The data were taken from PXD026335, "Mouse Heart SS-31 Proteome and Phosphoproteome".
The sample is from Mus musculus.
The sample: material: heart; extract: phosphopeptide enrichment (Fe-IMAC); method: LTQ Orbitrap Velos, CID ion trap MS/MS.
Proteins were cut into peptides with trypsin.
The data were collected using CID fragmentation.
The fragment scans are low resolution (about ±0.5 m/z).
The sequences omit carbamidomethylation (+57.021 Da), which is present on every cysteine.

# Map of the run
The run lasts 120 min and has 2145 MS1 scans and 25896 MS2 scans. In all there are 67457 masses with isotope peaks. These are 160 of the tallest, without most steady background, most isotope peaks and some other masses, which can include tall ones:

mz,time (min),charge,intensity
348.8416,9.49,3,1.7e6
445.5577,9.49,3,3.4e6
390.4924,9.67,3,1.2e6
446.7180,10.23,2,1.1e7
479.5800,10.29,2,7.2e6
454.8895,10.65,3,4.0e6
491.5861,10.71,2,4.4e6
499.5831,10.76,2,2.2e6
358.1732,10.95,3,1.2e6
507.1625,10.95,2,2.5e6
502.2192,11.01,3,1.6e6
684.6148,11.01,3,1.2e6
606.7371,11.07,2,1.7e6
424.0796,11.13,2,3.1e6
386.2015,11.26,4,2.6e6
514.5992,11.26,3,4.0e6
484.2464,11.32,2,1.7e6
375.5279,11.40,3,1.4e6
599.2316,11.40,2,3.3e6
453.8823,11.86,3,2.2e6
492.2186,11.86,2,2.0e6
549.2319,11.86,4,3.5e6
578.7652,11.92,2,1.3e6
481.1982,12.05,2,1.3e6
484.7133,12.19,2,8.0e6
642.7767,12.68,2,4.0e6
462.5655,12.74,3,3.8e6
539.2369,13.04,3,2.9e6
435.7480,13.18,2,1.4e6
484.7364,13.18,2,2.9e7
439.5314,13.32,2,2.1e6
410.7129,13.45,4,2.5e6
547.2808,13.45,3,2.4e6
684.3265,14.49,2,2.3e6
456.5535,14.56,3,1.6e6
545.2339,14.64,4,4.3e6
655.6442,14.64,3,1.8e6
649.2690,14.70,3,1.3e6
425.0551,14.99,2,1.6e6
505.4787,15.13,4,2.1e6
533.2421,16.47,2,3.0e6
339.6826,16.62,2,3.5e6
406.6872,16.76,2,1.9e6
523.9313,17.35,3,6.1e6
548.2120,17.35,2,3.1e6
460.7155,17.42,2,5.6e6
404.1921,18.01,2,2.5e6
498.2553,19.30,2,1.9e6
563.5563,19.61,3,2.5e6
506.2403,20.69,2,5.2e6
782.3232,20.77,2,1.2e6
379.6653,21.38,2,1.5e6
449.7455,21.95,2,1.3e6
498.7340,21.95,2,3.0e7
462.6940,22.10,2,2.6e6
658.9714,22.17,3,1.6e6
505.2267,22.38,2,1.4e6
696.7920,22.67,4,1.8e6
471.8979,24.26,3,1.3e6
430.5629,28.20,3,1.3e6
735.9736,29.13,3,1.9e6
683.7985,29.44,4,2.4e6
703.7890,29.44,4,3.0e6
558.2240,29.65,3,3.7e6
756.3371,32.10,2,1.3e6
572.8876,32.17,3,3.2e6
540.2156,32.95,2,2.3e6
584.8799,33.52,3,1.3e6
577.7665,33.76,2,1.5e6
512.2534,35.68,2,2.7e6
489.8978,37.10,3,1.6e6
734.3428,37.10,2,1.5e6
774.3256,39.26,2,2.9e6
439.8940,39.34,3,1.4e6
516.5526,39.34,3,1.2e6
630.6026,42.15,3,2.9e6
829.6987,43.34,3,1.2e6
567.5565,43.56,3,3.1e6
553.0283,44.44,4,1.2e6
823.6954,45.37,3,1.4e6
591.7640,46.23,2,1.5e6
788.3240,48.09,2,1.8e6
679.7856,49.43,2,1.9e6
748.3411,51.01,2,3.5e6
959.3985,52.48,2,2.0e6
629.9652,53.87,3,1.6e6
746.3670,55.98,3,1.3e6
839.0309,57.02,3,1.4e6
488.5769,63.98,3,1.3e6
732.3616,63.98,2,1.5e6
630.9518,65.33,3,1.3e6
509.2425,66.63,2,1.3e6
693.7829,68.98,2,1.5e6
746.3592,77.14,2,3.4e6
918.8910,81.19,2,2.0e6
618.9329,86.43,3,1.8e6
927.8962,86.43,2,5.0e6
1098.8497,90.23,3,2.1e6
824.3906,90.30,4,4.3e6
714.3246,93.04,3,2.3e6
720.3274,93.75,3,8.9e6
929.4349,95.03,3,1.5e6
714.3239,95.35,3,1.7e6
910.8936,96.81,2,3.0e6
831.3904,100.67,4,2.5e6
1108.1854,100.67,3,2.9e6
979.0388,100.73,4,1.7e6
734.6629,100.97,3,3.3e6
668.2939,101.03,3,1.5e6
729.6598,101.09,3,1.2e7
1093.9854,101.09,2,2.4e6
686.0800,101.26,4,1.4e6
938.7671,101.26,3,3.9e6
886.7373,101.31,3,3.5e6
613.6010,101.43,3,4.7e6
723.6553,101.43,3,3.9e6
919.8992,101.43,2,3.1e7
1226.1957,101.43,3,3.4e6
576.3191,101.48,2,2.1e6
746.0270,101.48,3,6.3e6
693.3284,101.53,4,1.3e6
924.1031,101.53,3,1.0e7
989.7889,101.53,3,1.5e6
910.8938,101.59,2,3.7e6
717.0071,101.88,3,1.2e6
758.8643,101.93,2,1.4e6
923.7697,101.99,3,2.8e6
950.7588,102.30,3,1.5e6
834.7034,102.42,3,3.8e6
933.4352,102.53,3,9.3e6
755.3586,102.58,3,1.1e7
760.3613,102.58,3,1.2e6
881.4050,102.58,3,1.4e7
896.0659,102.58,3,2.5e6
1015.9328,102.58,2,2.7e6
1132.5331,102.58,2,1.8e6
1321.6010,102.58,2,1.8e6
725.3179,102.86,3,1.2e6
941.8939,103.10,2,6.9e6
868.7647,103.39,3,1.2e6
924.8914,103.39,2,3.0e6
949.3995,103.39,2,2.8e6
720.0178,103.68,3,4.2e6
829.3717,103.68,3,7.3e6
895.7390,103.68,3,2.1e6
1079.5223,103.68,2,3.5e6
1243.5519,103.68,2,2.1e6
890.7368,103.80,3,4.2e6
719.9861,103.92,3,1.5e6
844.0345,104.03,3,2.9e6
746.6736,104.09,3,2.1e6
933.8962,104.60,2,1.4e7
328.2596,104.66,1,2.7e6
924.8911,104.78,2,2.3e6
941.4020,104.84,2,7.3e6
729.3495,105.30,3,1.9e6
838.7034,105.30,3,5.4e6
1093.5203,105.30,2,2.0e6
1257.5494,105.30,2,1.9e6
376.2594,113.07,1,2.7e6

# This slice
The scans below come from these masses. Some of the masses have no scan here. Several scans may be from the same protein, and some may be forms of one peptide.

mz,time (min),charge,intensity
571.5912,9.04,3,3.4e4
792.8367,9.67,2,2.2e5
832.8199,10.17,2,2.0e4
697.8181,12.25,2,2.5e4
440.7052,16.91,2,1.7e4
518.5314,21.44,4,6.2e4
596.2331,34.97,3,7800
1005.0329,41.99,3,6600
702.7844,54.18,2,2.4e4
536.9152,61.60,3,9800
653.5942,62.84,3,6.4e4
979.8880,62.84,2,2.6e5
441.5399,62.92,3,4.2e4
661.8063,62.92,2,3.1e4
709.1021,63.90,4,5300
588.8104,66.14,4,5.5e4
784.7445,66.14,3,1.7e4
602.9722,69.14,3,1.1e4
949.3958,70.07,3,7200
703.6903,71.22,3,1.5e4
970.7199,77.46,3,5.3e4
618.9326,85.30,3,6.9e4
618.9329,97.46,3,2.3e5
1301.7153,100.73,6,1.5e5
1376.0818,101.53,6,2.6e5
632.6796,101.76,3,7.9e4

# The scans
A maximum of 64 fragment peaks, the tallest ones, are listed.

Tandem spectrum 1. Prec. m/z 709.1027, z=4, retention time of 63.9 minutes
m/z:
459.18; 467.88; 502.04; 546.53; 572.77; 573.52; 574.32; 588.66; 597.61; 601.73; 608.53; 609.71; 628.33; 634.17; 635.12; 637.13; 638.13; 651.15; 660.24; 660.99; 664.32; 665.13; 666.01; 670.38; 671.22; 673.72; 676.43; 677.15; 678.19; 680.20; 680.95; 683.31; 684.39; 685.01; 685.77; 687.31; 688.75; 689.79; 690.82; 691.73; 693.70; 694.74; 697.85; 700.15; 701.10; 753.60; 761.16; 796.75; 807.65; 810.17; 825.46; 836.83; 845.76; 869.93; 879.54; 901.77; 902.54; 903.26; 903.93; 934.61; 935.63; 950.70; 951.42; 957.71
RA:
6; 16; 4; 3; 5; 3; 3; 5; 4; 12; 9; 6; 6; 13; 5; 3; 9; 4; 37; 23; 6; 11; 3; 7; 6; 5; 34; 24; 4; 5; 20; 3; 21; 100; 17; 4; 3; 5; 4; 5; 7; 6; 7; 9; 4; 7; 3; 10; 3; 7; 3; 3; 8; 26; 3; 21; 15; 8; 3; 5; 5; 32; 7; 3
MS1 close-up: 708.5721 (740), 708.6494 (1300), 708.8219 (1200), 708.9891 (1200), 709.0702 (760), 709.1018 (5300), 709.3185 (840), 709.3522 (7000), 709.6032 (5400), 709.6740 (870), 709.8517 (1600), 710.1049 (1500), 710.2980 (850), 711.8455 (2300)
Rank 1: KVAAGHELQPLAIVDQRPSS(+79.97)RASS(+79.97)R (confidence 15%); or KVAAGHELQPLAIVDQRPSSRAS(+79.97)S(+79.97)R (confidence 15%); or KVAAGHELQPLAIVDQRPS(+79.97)SRASS(+79.97)R (confidence 15%); or KVAAGHELQPLAIVDQRPSS(+79.97)RAS(+79.97)SR (confidence 15%); or something else (confidence 40%)
Interpreted peaks, assuming the first: y(16)²⁺ = 950.70; y(16)³⁺ = 634.17; b(9) = 934.61; b(9)²⁺ = 467.88; b(12)²⁺ = 608.53; b(13)²⁺ = 665.13; b(7)-NH3 = 676.43; y(14)²⁺ or y(22)³⁺ = 845.76; y(15)²⁺ or y(16)-H3PO4²⁺ = 901.77; precursor-H3PO4⁴⁺ = 685.01

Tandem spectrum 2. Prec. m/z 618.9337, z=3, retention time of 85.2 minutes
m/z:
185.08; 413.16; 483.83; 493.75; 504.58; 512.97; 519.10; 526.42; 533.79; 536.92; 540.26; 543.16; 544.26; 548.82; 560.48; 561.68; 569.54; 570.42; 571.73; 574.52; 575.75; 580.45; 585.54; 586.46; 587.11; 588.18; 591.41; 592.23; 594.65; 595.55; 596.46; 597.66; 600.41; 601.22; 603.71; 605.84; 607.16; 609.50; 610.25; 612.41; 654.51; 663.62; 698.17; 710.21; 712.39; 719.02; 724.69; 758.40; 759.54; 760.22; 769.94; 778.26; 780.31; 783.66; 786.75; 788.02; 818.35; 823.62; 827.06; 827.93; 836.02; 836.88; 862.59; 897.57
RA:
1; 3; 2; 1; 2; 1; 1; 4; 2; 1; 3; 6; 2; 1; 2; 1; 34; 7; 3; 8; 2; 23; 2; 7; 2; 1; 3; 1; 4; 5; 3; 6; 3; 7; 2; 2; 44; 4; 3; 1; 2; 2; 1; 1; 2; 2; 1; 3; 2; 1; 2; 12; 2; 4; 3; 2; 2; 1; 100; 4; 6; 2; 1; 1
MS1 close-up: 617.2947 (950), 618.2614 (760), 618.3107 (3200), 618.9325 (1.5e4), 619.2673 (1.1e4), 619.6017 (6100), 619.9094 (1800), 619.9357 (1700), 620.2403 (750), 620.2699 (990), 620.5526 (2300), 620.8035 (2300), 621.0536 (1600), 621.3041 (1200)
Rank 1: AISEELDHALNDM(+15.99)T(+79.97)SI (confidence 35%); or AISEELDHALNDM(+15.99)TS(+79.97)I (confidence 30%); or AIS(+79.97)EELDHALNDM(+15.99)TSI (confidence 30%)
Interpreted peaks, assuming the first: y(10)²⁺ = 607.16; y(14)²⁺ = 836.02; b(7) = 758.40; y(14)-H2O²⁺ = 827.06; b(14)-H3PO4²⁺ = 769.94

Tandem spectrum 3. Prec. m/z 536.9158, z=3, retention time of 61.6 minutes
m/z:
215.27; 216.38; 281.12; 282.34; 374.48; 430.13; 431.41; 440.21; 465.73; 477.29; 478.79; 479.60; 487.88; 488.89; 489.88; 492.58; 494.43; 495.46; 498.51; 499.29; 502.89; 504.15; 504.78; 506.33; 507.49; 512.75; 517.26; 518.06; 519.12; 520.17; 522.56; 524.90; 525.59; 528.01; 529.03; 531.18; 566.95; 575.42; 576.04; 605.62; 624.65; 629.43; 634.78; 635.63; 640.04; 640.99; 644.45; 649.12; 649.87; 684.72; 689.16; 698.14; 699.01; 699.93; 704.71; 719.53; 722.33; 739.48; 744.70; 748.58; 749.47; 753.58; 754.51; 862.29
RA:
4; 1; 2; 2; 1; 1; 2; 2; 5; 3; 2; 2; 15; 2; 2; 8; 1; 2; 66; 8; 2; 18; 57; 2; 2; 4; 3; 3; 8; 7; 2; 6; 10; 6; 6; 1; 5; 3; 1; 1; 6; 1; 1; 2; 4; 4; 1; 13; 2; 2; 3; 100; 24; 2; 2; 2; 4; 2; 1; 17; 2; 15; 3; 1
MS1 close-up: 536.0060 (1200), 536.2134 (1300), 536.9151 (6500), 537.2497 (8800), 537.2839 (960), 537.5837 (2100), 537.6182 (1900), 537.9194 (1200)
Rank 1: LTFDSSFS(+79.97)PNTGKK (confidence 70%); or LTFDS(+79.97)SFSPNTGKK (confidence 10%); or LTFDSS(+79.97)FSPNTGKK (confidence 5%); or something else (confidence 15%)
Interpreted peaks, assuming the first: y(10)²⁺ = 566.95; y(12)²⁺ = 698.14; y(13)²⁺ = 748.58; b(2) = 215.27; b(4) = 477.29; y(11)-H3PO4²⁺ = 575.42; y(12)-H3PO4²⁺ = 649.12; precursor-H3PO4³⁺ = 504.15

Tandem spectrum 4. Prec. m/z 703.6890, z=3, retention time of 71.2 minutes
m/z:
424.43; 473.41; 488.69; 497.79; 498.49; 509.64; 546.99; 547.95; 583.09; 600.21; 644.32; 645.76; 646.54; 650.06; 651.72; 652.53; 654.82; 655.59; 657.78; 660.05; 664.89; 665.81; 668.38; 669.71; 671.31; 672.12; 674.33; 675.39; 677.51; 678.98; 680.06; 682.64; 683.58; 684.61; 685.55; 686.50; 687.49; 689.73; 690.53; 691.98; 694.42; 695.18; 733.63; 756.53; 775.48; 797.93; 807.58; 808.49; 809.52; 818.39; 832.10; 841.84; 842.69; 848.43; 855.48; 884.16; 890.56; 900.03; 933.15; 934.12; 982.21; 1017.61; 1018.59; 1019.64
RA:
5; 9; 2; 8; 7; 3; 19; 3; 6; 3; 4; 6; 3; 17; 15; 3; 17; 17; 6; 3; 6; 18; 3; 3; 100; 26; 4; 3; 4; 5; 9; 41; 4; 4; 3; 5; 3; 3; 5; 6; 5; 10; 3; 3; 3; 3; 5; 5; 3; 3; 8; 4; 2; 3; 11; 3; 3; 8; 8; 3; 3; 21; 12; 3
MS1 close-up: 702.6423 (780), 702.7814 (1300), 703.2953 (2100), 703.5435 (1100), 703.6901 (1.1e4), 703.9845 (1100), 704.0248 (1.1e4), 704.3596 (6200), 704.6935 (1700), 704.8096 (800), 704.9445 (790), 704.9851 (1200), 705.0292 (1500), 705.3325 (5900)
Rank 1: RS(+79.97)SQGVLHM(+15.99)PLYTSPIVK (confidence 60%); or RSS(+79.97)QGVLHM(+15.99)PLYTSPIVK (confidence 30%)
Interpreted peaks, assuming the first: y(6) = 644.32; y(7) = 807.58; y(9) = 1017.61; b(6) = 695.18; b(7) = 808.49; b(8)²⁺ = 473.41; b(9)²⁺ = 546.99; b(9)-H3PO4²⁺ = 497.79; precursor-H3PO4³⁺ = 671.31; b(7) isotope = 809.52; y(9) isotope = 1018.59

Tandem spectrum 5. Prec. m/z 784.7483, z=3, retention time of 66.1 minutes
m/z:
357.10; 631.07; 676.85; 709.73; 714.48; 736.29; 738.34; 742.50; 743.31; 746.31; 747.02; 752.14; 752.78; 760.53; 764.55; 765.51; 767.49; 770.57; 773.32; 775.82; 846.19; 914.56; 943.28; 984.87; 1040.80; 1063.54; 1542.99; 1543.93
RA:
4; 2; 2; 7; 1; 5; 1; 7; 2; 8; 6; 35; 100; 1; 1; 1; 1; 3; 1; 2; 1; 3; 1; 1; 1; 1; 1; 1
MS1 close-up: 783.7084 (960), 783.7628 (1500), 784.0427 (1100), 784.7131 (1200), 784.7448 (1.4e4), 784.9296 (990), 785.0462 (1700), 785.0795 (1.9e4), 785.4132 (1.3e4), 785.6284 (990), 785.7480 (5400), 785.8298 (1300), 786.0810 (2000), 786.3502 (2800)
Rank 1: KVAAGHELQPLAIVDQRPSS(+79.97)R (confidence 45%); or KVAAGHELQPLAIVDQRPS(+79.97)SR (confidence 40%)
Interpreted peaks, assuming the first: y(6)-H3PO4²⁺ = 357.10; precursor-H3PO4³⁺ = 752.14

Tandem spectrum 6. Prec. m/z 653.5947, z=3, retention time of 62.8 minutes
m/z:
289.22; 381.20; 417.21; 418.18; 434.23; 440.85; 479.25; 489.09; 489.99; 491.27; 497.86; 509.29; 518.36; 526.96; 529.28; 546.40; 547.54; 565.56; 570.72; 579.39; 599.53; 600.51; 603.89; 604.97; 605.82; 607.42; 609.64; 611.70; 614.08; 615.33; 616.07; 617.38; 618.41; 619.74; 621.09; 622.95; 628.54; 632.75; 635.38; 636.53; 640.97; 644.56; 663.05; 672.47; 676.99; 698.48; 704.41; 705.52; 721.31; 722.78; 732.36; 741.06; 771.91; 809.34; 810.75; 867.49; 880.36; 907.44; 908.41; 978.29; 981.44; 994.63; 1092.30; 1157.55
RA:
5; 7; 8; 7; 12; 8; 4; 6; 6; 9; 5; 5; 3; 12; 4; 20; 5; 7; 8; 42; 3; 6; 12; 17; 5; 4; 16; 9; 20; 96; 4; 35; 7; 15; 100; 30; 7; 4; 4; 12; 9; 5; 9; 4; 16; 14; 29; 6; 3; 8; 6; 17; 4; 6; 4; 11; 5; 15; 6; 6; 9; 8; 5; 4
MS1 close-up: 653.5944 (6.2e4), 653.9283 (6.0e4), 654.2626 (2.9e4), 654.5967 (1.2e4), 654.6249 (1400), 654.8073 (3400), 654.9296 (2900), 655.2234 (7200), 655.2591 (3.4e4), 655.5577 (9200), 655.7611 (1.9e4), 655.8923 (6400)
Rank 1: (-17.03)-QAS(+79.97)EQNWANYSAEQNR (confidence 99%)
Interpreted peaks: y(2) = 289.22; y(3) = 417.21; y(4) = 546.40; y(5) = 617.38; y(6) = 704.41; y(7) = 867.49; y(7)²⁺ = 434.23; y(8) = 981.44; y(8)²⁺ = 491.27; y(9)²⁺ = 526.96; y(11)²⁺ = 676.99; y(12)²⁺ = 741.06; b(4) = 479.25; b(6) = 721.31; b(7) = 907.44; b(8) = 978.29; b(13)²⁺ = 771.91; y(4)-NH3 = 529.28; b(4)-H3PO4 = 381.20; b(5)-H3PO4 = 509.29; b(7)-H3PO4 = 809.34; b(8)-H3PO4²⁺ = 440.85; b(9)-H3PO4²⁺ = 497.86; b(10)-H3PO4 = 1157.55; b(10)-H3PO4²⁺ = 579.39; b(11)-H3PO4²⁺ = 622.95; b(11)-H2O²⁺ = 663.05; b(12)-H2O²⁺ = 698.48; b(13)-H3PO4²⁺ = 722.78; precursor-H3PO4³⁺ = 621.09; y(4) isotope = 547.54; y(5) isotope = 618.41; y(6) isotope = 705.52; b(7) isotope = 908.41

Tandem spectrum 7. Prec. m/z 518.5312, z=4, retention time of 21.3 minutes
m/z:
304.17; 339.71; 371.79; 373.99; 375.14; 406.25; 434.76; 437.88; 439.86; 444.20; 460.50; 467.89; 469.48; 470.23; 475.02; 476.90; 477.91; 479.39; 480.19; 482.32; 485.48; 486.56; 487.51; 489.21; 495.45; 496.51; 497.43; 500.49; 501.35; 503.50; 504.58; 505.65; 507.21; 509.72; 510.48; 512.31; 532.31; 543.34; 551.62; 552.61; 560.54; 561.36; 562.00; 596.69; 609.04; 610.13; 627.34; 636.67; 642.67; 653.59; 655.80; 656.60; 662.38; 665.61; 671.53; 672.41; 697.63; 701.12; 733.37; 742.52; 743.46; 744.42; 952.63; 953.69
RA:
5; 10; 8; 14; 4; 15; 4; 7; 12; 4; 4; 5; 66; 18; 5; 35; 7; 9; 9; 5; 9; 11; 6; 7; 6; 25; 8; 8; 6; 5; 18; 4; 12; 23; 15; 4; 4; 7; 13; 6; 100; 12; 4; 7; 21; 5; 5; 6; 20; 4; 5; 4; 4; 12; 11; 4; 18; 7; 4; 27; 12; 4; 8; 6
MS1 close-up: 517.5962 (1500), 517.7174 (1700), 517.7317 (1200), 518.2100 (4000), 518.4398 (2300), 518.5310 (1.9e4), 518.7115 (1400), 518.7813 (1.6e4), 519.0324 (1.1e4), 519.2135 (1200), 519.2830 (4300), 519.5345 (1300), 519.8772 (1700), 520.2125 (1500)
Rank 1: (+27.99)-KKGQHAAEIQPLAQSHATK (confidence 75%); or something else (confidence 25%)
Interpreted peaks: y(5) = 543.34; y(6) = 671.53; y(7) = 742.52; y(7)²⁺ = 371.79; y(9) = 952.63; y(9)²⁺ = 476.90; y(13)²⁺ = 697.63; b(6)²⁺ = 339.71; b(8)²⁺ = 439.86; b(9)²⁺ = 496.51; b(10)²⁺ = 560.54; b(12)²⁺ = 665.61; b(13)²⁺ = 701.12; b(18)³⁺ = 642.67; b(10)-H2O²⁺ = 551.62; b(11)²⁺ or b(17)³⁺ = 609.04; y(6) isotope = 672.41; y(7) isotope = 743.46; y(9) isotope = 953.69

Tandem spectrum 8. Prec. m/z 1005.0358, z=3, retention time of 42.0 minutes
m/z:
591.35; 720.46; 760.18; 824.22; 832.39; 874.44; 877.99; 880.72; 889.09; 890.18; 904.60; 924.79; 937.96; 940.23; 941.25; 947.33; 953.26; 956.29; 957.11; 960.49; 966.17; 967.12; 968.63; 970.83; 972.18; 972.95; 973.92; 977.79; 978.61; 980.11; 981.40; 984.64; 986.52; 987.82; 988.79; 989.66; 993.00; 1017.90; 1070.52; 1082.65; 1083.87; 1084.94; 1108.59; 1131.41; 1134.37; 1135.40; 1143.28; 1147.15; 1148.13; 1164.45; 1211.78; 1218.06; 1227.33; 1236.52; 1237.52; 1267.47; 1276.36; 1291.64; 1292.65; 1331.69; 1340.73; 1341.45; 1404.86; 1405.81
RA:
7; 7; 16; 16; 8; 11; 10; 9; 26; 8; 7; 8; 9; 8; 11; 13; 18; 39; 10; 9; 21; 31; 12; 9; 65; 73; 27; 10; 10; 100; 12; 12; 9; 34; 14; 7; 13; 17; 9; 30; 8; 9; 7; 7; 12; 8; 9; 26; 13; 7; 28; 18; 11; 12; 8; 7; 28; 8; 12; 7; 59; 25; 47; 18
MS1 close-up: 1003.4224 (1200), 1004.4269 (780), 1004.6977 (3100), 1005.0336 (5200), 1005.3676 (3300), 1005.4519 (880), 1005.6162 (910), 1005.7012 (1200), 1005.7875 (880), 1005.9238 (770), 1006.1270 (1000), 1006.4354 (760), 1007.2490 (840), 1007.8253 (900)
Rank 1: not identified

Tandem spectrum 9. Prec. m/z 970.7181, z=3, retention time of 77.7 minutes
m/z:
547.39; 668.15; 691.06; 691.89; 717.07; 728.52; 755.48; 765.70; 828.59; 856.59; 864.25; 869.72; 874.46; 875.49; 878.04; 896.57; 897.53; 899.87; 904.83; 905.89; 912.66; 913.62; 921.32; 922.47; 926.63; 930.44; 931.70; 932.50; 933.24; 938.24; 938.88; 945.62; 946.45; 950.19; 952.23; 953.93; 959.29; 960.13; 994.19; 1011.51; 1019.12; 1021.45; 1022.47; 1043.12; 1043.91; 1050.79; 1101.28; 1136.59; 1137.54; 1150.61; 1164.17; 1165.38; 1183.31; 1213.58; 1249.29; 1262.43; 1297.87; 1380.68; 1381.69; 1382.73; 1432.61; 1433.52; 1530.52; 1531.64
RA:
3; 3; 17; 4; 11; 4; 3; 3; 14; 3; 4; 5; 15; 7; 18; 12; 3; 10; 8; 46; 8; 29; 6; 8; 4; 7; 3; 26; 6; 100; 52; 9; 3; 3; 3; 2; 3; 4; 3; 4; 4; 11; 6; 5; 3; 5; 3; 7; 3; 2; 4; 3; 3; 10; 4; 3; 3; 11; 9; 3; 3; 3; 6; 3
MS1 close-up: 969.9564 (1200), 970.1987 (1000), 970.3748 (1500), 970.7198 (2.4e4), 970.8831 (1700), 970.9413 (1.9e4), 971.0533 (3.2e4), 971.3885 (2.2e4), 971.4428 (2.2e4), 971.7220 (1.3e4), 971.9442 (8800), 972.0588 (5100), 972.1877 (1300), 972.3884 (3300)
Rank 1: MGQAGS(+79.97)TIS(+79.97)NSHAQPFDFPDDSQNAK (confidence 45%); or MGQAGS(+79.97)TISNS(+79.97)HAQPFDFPDDSQNAK (confidence 35%); or something else (confidence 20%)
Interpreted peaks, assuming the first: y(5) = 547.39; y(8) = 874.46; y(9) = 1021.45; y(10) = 1136.59; y(12) = 1380.68; y(12)²⁺ = 691.06; y(18)²⁺ = 1043.12; b(14) = 1530.52; b(17)²⁺ = 945.62; y(18)-H3PO4²⁺ = 994.19; y(20)-H3PO4²⁺ = 1101.28; b(14)-H3PO4 = 1432.61; b(14)-H3PO4²⁺ = 717.07; b(17)-H3PO4²⁺ = 896.57; precursor-H3PO4³⁺ = 938.24; y(8) isotope = 875.49; y(9) isotope = 1022.47; y(10) isotope = 1137.54; y(12) isotope = 1381.69; b(14)-H3PO4 isotope = 1433.52; b(14) isotope = 1531.64

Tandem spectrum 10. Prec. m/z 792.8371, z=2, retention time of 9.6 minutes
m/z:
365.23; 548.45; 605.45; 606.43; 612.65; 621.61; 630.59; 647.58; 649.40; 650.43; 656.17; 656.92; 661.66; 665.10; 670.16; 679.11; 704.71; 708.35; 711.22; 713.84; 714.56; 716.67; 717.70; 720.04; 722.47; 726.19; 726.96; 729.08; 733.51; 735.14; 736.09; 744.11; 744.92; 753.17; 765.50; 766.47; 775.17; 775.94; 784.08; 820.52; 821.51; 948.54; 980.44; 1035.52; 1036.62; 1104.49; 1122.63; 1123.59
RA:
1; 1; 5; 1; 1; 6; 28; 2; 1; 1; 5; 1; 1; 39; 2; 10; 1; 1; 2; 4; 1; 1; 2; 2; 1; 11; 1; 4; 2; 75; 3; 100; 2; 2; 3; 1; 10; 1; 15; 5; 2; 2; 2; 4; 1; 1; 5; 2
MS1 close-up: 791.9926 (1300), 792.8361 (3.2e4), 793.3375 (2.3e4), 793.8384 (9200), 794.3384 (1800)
Rank 1: ASS(+79.97)HSSQSQGGGSVTK (confidence 60%); or ASSHS(+79.97)SQSQGGGSVTK (confidence 20%); or AS(+79.97)SHSSQSQGGGSVTK (confidence 15%)
Interpreted peaks, assuming the first: y(7) = 605.45; y(9) = 820.52; y(10) = 948.54; y(11) = 1035.52; y(12) = 1122.63; y(13)²⁺ = 630.59; y(14)²⁺ = 713.84; b(7) = 765.50; b(9) = 980.44; y(14)-H3PO4²⁺ = 665.10; b(4)-H3PO4 = 365.23; precursor-H3PO4²⁺ = 744.11; precursor-H2O²⁺ = 784.08; y(7) isotope = 606.43; b(7) isotope = 766.47; y(9) isotope = 821.51; y(11) isotope = 1036.62

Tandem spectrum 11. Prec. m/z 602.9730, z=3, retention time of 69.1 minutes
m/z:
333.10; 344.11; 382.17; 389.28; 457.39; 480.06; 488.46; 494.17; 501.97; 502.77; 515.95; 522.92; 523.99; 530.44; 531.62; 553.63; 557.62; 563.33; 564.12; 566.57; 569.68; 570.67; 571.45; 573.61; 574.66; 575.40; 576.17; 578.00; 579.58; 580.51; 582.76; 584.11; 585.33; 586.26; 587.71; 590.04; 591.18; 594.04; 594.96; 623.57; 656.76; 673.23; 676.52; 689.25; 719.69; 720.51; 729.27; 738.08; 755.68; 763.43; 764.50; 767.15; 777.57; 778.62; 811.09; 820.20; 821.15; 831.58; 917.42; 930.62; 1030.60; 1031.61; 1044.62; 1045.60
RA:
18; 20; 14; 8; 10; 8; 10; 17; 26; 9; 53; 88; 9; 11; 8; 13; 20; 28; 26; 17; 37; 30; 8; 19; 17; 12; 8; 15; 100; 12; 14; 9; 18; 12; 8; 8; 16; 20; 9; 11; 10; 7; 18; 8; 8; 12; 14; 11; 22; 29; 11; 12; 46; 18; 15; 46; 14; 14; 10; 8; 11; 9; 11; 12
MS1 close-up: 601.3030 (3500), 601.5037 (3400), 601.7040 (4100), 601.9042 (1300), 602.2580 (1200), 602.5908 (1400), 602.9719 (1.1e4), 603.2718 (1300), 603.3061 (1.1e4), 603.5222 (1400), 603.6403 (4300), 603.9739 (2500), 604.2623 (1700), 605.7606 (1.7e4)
Rank 1: APEAQHEPGITITEWK (confidence 99%)
Interpreted peaks: y(2) = 333.10; y(4) = 563.33; y(5) = 676.52; y(6) = 777.57; y(6)²⁺ = 389.28; y(9) = 1044.62; y(9)²⁺ = 522.92; y(10)²⁺ = 587.71; y(13)²⁺ = 755.68; y(14)²⁺ = 820.20; y(15)³⁺ = 579.58; b(7) = 763.43; b(9) = 917.42; b(10) = 1030.60; b(10)²⁺ = 515.95; b(11)²⁺ = 566.57; b(13)²⁺ = 673.23; b(14)²⁺ = 738.08; b(7) isotope = 764.50; y(6) isotope = 778.62; b(10) isotope = 1031.61

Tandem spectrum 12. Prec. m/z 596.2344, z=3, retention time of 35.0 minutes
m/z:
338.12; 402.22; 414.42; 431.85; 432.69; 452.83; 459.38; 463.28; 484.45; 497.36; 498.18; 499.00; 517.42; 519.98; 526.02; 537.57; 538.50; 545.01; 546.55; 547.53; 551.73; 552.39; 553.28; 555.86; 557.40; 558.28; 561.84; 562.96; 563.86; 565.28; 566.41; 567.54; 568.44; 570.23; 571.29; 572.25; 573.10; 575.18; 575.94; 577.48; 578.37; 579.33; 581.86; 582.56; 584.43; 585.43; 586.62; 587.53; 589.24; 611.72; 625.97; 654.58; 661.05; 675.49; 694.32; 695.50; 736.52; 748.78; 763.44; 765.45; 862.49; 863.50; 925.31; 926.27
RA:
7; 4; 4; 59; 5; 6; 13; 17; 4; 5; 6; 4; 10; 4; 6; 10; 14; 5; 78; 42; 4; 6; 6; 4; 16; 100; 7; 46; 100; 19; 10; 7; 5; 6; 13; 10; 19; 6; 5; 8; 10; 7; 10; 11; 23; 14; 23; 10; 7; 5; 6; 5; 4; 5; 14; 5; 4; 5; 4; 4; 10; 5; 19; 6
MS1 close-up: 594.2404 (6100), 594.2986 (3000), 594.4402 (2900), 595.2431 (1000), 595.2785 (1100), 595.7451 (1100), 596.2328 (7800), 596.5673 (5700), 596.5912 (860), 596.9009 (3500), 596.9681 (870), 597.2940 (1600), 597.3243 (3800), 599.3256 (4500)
Rank 1: GSHCSGS(+79.97)GDPAEYNLR (confidence 50%); or GS(+79.97)HCSGSGDPAEYNLR (confidence 20%); or GSHCS(+79.97)GSGDPAEYNLR (confidence 20%)
Interpreted peaks, assuming the first: y(3) = 402.22; y(4) = 565.28; y(5) = 694.32; y(6) = 765.45; y(7) = 862.49; y(7)²⁺ = 431.85; y(15)³⁺ = 577.48; b(9) = 925.31; b(9)²⁺ = 463.28; b(12)²⁺ = 611.72; y(10)-H3PO4²⁺ = 552.39; b(9)-H3PO4²⁺ = 414.42; b(11)-H3PO4²⁺ = 498.18; a(6) = 558.28; precursor-H3PO4³⁺ = 563.86; y(5) isotope = 695.50; y(7) isotope = 863.50; b(9) isotope = 926.27

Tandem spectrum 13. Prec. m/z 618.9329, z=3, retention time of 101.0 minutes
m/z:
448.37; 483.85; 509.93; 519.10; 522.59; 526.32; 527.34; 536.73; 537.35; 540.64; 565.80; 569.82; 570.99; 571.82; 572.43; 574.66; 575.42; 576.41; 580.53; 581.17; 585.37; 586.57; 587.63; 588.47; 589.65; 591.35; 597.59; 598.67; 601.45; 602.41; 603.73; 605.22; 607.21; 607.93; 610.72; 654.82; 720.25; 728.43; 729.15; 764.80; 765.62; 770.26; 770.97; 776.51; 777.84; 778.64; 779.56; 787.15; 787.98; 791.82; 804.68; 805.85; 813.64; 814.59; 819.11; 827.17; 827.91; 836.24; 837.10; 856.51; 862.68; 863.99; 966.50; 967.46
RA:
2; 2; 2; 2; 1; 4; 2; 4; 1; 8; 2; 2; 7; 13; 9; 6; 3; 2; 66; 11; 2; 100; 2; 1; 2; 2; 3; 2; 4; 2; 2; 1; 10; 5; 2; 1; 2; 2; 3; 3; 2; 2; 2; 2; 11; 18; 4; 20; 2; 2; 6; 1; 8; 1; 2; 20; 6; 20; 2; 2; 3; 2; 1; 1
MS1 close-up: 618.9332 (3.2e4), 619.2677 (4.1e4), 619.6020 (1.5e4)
Rank 1: AISEELDHALNDM(+15.99)TS(+79.97)I (confidence 80%); or AISEELDHALNDM(+15.99)T(+79.97)SI (confidence 20%)
Interpreted peaks, assuming the first: y(10)²⁺ = 607.21; y(14)²⁺ = 836.24; b(14)²⁺ = 778.64; y(14)-H3PO4²⁺ = 787.15; b(15)-H3PO4²⁺ = 813.64; y(14)-H2O²⁺ or y(14)-NH3²⁺ = 827.17; precursor-H3PO4³⁺ = 586.57

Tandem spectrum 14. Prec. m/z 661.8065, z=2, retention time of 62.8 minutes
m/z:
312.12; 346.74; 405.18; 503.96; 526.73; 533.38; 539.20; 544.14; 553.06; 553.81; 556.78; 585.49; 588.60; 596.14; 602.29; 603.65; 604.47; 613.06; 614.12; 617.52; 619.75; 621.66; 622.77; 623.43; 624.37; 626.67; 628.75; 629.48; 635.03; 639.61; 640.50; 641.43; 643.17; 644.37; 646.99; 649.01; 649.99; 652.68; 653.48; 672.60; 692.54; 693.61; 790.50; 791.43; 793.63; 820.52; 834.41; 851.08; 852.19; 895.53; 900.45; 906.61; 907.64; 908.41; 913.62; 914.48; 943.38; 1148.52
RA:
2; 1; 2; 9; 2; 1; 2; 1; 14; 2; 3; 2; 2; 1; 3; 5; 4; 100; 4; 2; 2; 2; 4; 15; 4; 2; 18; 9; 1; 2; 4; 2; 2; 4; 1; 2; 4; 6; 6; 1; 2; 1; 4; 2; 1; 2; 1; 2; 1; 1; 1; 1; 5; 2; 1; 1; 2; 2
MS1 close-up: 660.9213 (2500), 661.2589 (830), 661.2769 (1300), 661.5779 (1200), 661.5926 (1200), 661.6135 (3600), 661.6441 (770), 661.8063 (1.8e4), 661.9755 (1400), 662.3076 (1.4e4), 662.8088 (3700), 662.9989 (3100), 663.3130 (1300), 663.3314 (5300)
Rank 1: FAWQS(+79.97)PTIHR (confidence 99%)
Interpreted peaks: y(5) = 623.43; y(6) = 790.50; y(8)²⁺ = 553.06; y(9)²⁺ = 588.60; b(9) = 1148.52; y(6)-H3PO4 = 692.54; y(7)-H3PO4 = 820.52; y(8)-H3PO4²⁺ = 503.96; b(5)-H3PO4 = 602.29; precursor-H3PO4²⁺ = 613.06; y(5) isotope = 624.37; y(6)-H3PO4 isotope = 693.61; y(6) isotope = 791.43

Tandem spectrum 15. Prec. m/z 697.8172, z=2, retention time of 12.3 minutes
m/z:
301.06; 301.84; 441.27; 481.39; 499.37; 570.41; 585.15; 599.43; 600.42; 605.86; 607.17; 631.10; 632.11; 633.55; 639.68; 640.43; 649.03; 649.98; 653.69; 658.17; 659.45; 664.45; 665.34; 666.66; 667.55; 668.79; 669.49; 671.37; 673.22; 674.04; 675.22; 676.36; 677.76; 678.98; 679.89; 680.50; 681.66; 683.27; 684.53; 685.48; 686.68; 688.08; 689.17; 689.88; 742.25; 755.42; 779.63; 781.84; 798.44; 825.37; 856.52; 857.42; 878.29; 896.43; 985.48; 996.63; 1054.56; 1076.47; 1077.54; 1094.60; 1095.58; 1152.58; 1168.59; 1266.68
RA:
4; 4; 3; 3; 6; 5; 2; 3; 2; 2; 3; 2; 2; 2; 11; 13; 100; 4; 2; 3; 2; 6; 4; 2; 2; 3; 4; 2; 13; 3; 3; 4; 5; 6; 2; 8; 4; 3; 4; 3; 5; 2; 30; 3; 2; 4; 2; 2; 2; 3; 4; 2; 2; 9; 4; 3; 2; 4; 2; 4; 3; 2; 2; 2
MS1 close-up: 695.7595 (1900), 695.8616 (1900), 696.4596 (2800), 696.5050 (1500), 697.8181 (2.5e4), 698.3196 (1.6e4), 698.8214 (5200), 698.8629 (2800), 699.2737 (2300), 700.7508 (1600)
Rank 1: KNS(+79.97)ETGGAAPTPGK (confidence 98%)
Interpreted peaks: y(3) = 301.06; y(5) = 499.37; y(6) = 570.41; y(9) = 755.42; y(10) = 856.52; y(11) = 985.48; y(12) = 1152.58; b(5) = 640.43; b(8) = 825.37; b(9) = 896.43; b(11) = 1094.60; y(5)-H2O = 481.39; y(12)-H3PO4 = 1054.56; y(13)-H3PO4 = 1168.59; b(4)-H3PO4 = 441.27; b(6)-H3PO4 = 599.43; b(9)-H3PO4 = 798.44; b(9)-H2O = 878.29; b(11)-H3PO4 = 996.63; b(11)-H2O = 1076.47; precursor-H3PO4²⁺ = 649.03; precursor-H2O²⁺ = 689.17; y(10) isotope = 857.42; b(11) isotope = 1095.58

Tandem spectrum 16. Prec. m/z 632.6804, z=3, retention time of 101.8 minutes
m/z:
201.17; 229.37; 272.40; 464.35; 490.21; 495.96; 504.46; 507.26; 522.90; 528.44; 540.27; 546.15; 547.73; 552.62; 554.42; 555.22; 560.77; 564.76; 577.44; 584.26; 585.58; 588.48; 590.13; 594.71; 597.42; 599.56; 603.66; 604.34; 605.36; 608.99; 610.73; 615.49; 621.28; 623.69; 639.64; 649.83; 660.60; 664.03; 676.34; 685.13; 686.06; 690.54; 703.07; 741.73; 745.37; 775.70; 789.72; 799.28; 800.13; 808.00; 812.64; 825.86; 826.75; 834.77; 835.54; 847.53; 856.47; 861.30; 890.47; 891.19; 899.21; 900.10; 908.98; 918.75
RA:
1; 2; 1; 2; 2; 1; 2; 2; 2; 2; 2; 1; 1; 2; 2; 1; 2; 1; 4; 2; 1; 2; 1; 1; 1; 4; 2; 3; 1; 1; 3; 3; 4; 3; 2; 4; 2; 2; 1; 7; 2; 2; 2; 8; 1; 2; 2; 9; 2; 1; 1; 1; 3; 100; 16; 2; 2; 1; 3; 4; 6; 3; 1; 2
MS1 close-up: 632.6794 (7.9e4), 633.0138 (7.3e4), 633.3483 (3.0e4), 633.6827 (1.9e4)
Rank 1: VEADLAGHGQEVLIGLFK (confidence 99%)
Interpreted peaks: y(5) = 577.44; y(7) = 789.72; y(11)²⁺ = 621.28; y(12)²⁺ = 649.83; y(13)²⁺ = 685.13; y(14)²⁺ = 741.73; y(15)²⁺ = 799.28; y(16)²⁺ = 834.77; y(17)²⁺ = 899.21; b(2) = 229.37; b(6) = 599.56; b(11)²⁺ = 554.42

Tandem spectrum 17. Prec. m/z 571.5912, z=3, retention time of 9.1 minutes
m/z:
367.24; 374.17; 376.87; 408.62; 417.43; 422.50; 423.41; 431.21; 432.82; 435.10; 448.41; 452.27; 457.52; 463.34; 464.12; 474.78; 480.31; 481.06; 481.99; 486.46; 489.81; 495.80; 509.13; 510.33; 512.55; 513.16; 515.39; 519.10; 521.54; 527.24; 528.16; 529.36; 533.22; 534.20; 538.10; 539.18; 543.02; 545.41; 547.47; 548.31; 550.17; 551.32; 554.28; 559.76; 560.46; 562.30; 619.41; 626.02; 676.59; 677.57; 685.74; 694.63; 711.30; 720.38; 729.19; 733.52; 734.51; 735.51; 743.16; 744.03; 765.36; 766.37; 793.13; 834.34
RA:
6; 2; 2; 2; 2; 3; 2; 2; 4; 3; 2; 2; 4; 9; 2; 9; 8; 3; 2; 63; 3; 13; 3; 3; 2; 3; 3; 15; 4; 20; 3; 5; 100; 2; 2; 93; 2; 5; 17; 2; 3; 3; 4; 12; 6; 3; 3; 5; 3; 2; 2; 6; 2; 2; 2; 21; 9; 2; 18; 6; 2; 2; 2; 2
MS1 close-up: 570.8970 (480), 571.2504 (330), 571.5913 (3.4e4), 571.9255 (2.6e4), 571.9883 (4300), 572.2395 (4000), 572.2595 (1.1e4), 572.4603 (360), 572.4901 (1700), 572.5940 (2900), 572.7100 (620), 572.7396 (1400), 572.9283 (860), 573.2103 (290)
Rank 1: AS(+79.97)SHSSQSQGGGSVTKK (confidence 45%); or ASS(+79.97)HSSQSQGGGSVTKK (confidence 45%)
Interpreted peaks, assuming the first: y(5) = 562.30; y(6) = 619.41; y(8) = 733.52; y(10)²⁺ = 474.78; b(5) = 550.17; b(10)²⁺ = 519.10; b(11)²⁺ = 547.47; y(15)-H2O³⁺ = 486.46; b(12)-H3PO4²⁺ = 527.24; y(14)³⁺ or b(4) = 463.34; precursor-H3PO4³⁺ = 539.18; y(8) isotope = 734.51

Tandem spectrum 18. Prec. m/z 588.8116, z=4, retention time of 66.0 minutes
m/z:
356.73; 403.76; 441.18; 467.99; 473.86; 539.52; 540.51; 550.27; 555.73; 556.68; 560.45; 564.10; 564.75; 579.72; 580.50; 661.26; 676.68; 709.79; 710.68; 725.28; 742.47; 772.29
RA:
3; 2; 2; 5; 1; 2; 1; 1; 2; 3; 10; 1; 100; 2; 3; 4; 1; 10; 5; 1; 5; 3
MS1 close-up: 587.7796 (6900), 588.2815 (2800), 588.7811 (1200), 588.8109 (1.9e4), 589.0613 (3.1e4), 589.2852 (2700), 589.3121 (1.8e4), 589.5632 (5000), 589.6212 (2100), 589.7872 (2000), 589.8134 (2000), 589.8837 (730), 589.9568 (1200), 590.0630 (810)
Rank 1: KVAAGHELQPLAIVDQRPSS(+79.97)R (confidence 45%); or KVAAGHELQPLAIVDQRPS(+79.97)SR (confidence 40%)
Interpreted peaks, assuming the first: y(12)²⁺ = 709.79; y(6)-H3PO4²⁺ = 356.73; y(9)-H2O²⁺ = 560.45; precursor-H3PO4⁴⁺ = 564.75

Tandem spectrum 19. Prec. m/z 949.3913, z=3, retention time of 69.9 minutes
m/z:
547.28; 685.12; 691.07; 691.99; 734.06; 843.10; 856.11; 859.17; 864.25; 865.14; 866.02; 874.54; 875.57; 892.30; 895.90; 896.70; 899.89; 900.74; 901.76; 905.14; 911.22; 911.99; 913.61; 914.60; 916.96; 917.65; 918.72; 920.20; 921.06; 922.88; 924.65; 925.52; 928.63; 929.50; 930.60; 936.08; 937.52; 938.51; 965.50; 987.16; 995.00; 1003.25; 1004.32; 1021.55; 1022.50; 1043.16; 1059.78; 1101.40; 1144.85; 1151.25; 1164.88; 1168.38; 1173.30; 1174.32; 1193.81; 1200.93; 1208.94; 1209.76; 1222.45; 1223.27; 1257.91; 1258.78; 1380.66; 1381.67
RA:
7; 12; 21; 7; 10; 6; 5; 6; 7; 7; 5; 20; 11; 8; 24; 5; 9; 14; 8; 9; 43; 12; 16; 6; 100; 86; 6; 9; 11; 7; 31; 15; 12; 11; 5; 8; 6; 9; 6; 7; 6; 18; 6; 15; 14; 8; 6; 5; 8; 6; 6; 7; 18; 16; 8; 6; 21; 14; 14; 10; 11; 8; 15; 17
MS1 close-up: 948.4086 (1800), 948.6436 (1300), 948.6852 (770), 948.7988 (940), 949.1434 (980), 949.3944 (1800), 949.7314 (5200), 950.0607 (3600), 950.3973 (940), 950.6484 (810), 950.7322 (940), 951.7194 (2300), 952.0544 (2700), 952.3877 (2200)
Rank 1: M(+15.99)GQAGS(+79.97)TISNSHAQPFDFPDDSQNAK (confidence 60%); or M(+15.99)GQAGST(+79.97)ISNSHAQPFDFPDDSQNAK (confidence 15%); or M(+15.99)GQAGSTISNS(+79.97)HAQPFDFPDDSQNAK (confidence 5%); or something else (confidence 20%)
Interpreted peaks, assuming the first: y(5) = 547.28; y(8) = 874.54; y(9) = 1021.55; y(12) = 1380.66; y(12)²⁺ = 691.07; y(15)²⁺ = 859.17; y(18)²⁺ = 1003.25; y(19)²⁺ = 1059.78; y(21)²⁺ = 1193.81; y(22)²⁺ = 1222.45; y(25)³⁺ = 900.74; b(14)²⁺ = 734.06; b(16)²⁺ = 856.11; b(17)²⁺ = 913.61; y(22)-H3PO4²⁺ = 1173.30; b(14)-H3PO4²⁺ = 685.12; y(23)-H3PO4²⁺ or b(23)-H3PO4²⁺ = 1208.94; y(23)²⁺ or b(23)²⁺ = 1257.91; precursor-H3PO4³⁺ = 916.96; y(8) isotope = 875.57

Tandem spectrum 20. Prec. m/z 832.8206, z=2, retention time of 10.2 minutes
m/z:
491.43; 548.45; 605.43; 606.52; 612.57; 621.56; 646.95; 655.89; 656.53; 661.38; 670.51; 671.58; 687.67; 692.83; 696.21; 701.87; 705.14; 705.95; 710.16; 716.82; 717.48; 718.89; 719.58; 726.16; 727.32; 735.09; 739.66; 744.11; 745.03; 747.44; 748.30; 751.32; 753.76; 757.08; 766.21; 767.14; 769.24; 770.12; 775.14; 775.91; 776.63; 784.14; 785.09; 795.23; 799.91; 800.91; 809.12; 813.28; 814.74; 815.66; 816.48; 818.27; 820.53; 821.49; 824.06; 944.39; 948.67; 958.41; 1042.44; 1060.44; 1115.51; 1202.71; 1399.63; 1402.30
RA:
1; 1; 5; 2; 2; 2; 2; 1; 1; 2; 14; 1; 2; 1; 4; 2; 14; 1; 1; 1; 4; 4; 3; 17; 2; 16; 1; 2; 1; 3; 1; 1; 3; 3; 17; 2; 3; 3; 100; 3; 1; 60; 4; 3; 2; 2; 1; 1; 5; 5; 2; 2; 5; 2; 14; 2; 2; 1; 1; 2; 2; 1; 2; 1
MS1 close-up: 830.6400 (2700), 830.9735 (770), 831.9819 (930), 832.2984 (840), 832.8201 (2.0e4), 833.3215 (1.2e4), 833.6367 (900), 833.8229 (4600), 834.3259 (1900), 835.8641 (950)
Rank 1: ASSHS(+79.97)S(+79.97)QSQGGGSVTK (confidence 55%); or ASS(+79.97)HSS(+79.97)QSQGGGSVTK (confidence 30%); or ASS(+79.97)HS(+79.97)SQSQGGGSVTK (confidence 5%)
Interpreted peaks, assuming the first: y(7) = 605.43; y(9) = 820.53; y(14)²⁺ = 753.76; b(6) = 717.48; b(9) = 1060.44; y(13)-H3PO4²⁺ = 661.38; y(14)-H3PO4²⁺ = 705.14; b(7)-H3PO4 = 747.44; precursor-H3PO4²⁺ = 784.14; precursor-H2O²⁺ = 824.06; y(7) isotope = 606.52; b(7)-H3PO4 isotope = 748.30; y(9) isotope = 821.49

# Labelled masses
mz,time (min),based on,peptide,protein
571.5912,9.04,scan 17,AS(+79.97)SHSSQSQGGGSVTKK (site uncertain),Lmna
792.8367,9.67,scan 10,ASS(+79.97)HSSQSQGGGSVTK (site uncertain),Lmna
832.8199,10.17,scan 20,ASSHS(+79.97)S(+79.97)QSQGGGSVTK (site uncertain),Lmna
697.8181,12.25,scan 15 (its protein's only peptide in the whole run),KNS(+79.97)ETGGAAPTPGK,She (rests on one peptide)
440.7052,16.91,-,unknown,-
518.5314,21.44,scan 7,(+27.99)-KKGQHAAEIQPLAQSHATK (uncertain),"Mb, if the peptide is right"
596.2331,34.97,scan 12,GSHCSGS(+79.97)GDPAEYNLR (site uncertain),Lmna
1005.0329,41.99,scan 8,unknown,-
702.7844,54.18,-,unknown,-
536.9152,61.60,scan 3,LTFDSSFS(+79.97)PNTGKK (site uncertain),Vdac1
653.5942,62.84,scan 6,(-17.03)-QAS(+79.97)EQNWANYSAEQNR,Gja1
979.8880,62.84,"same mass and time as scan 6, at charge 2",(-17.03)-QAS(+79.97)EQNWANYSAEQNR,Gja1
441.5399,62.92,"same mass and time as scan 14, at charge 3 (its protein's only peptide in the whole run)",FAWQS(+79.97)PTIHR,Sorbs1 (rests on one peptide)
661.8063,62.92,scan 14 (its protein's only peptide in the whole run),FAWQS(+79.97)PTIHR,Sorbs1 (rests on one peptide)
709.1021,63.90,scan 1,KVAAGHELQPLAIVDQRPSS(+79.97)RASS(+79.97)R (only a guess),"Gja1, if the peptide is right"
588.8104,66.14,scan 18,KVAAGHELQPLAIVDQRPSS(+79.97)R (site uncertain),Gja1
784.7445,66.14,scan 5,KVAAGHELQPLAIVDQRPSS(+79.97)R (site uncertain),Gja1
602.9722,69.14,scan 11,APEAQHEPGITITEWK,Phkb
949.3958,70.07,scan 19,M(+15.99)GQAGS(+79.97)TISNSHAQPFDFPDDSQNAK (site uncertain),Gja1
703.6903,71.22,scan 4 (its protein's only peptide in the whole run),RS(+79.97)SQGVLHM(+15.99)PLYTSPIVK (site uncertain),Lipe (rests on one peptide)
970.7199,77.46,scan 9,MGQAGS(+79.97)TIS(+79.97)NSHAQPFDFPDDSQNAK (only a guess),"Gja1, if the peptide is right"
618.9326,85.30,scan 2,AISEELDHALNDM(+15.99)T(+79.97)SI (site uncertain),Tpm1
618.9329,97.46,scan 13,AISEELDHALNDM(+15.99)TS(+79.97)I (site uncertain),Tpm1
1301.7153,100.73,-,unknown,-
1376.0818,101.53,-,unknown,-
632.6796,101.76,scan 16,VEADLAGHGQEVLIGLFK,Mb

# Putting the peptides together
- Scans 5, 6, 18 and 19: 3 peptides of Gap junction alpha-1 protein (Gja1, P23242). These scans cover residues 304-366 of its 382 residues. Scans 1 and 9 may belong here too.
- Scans 10, 12, 17 and 20: 3 peptides of Prelamin-A/C (Lmna, P48678). These scans cover residues 402-418 and 569-584 of its 665 residues.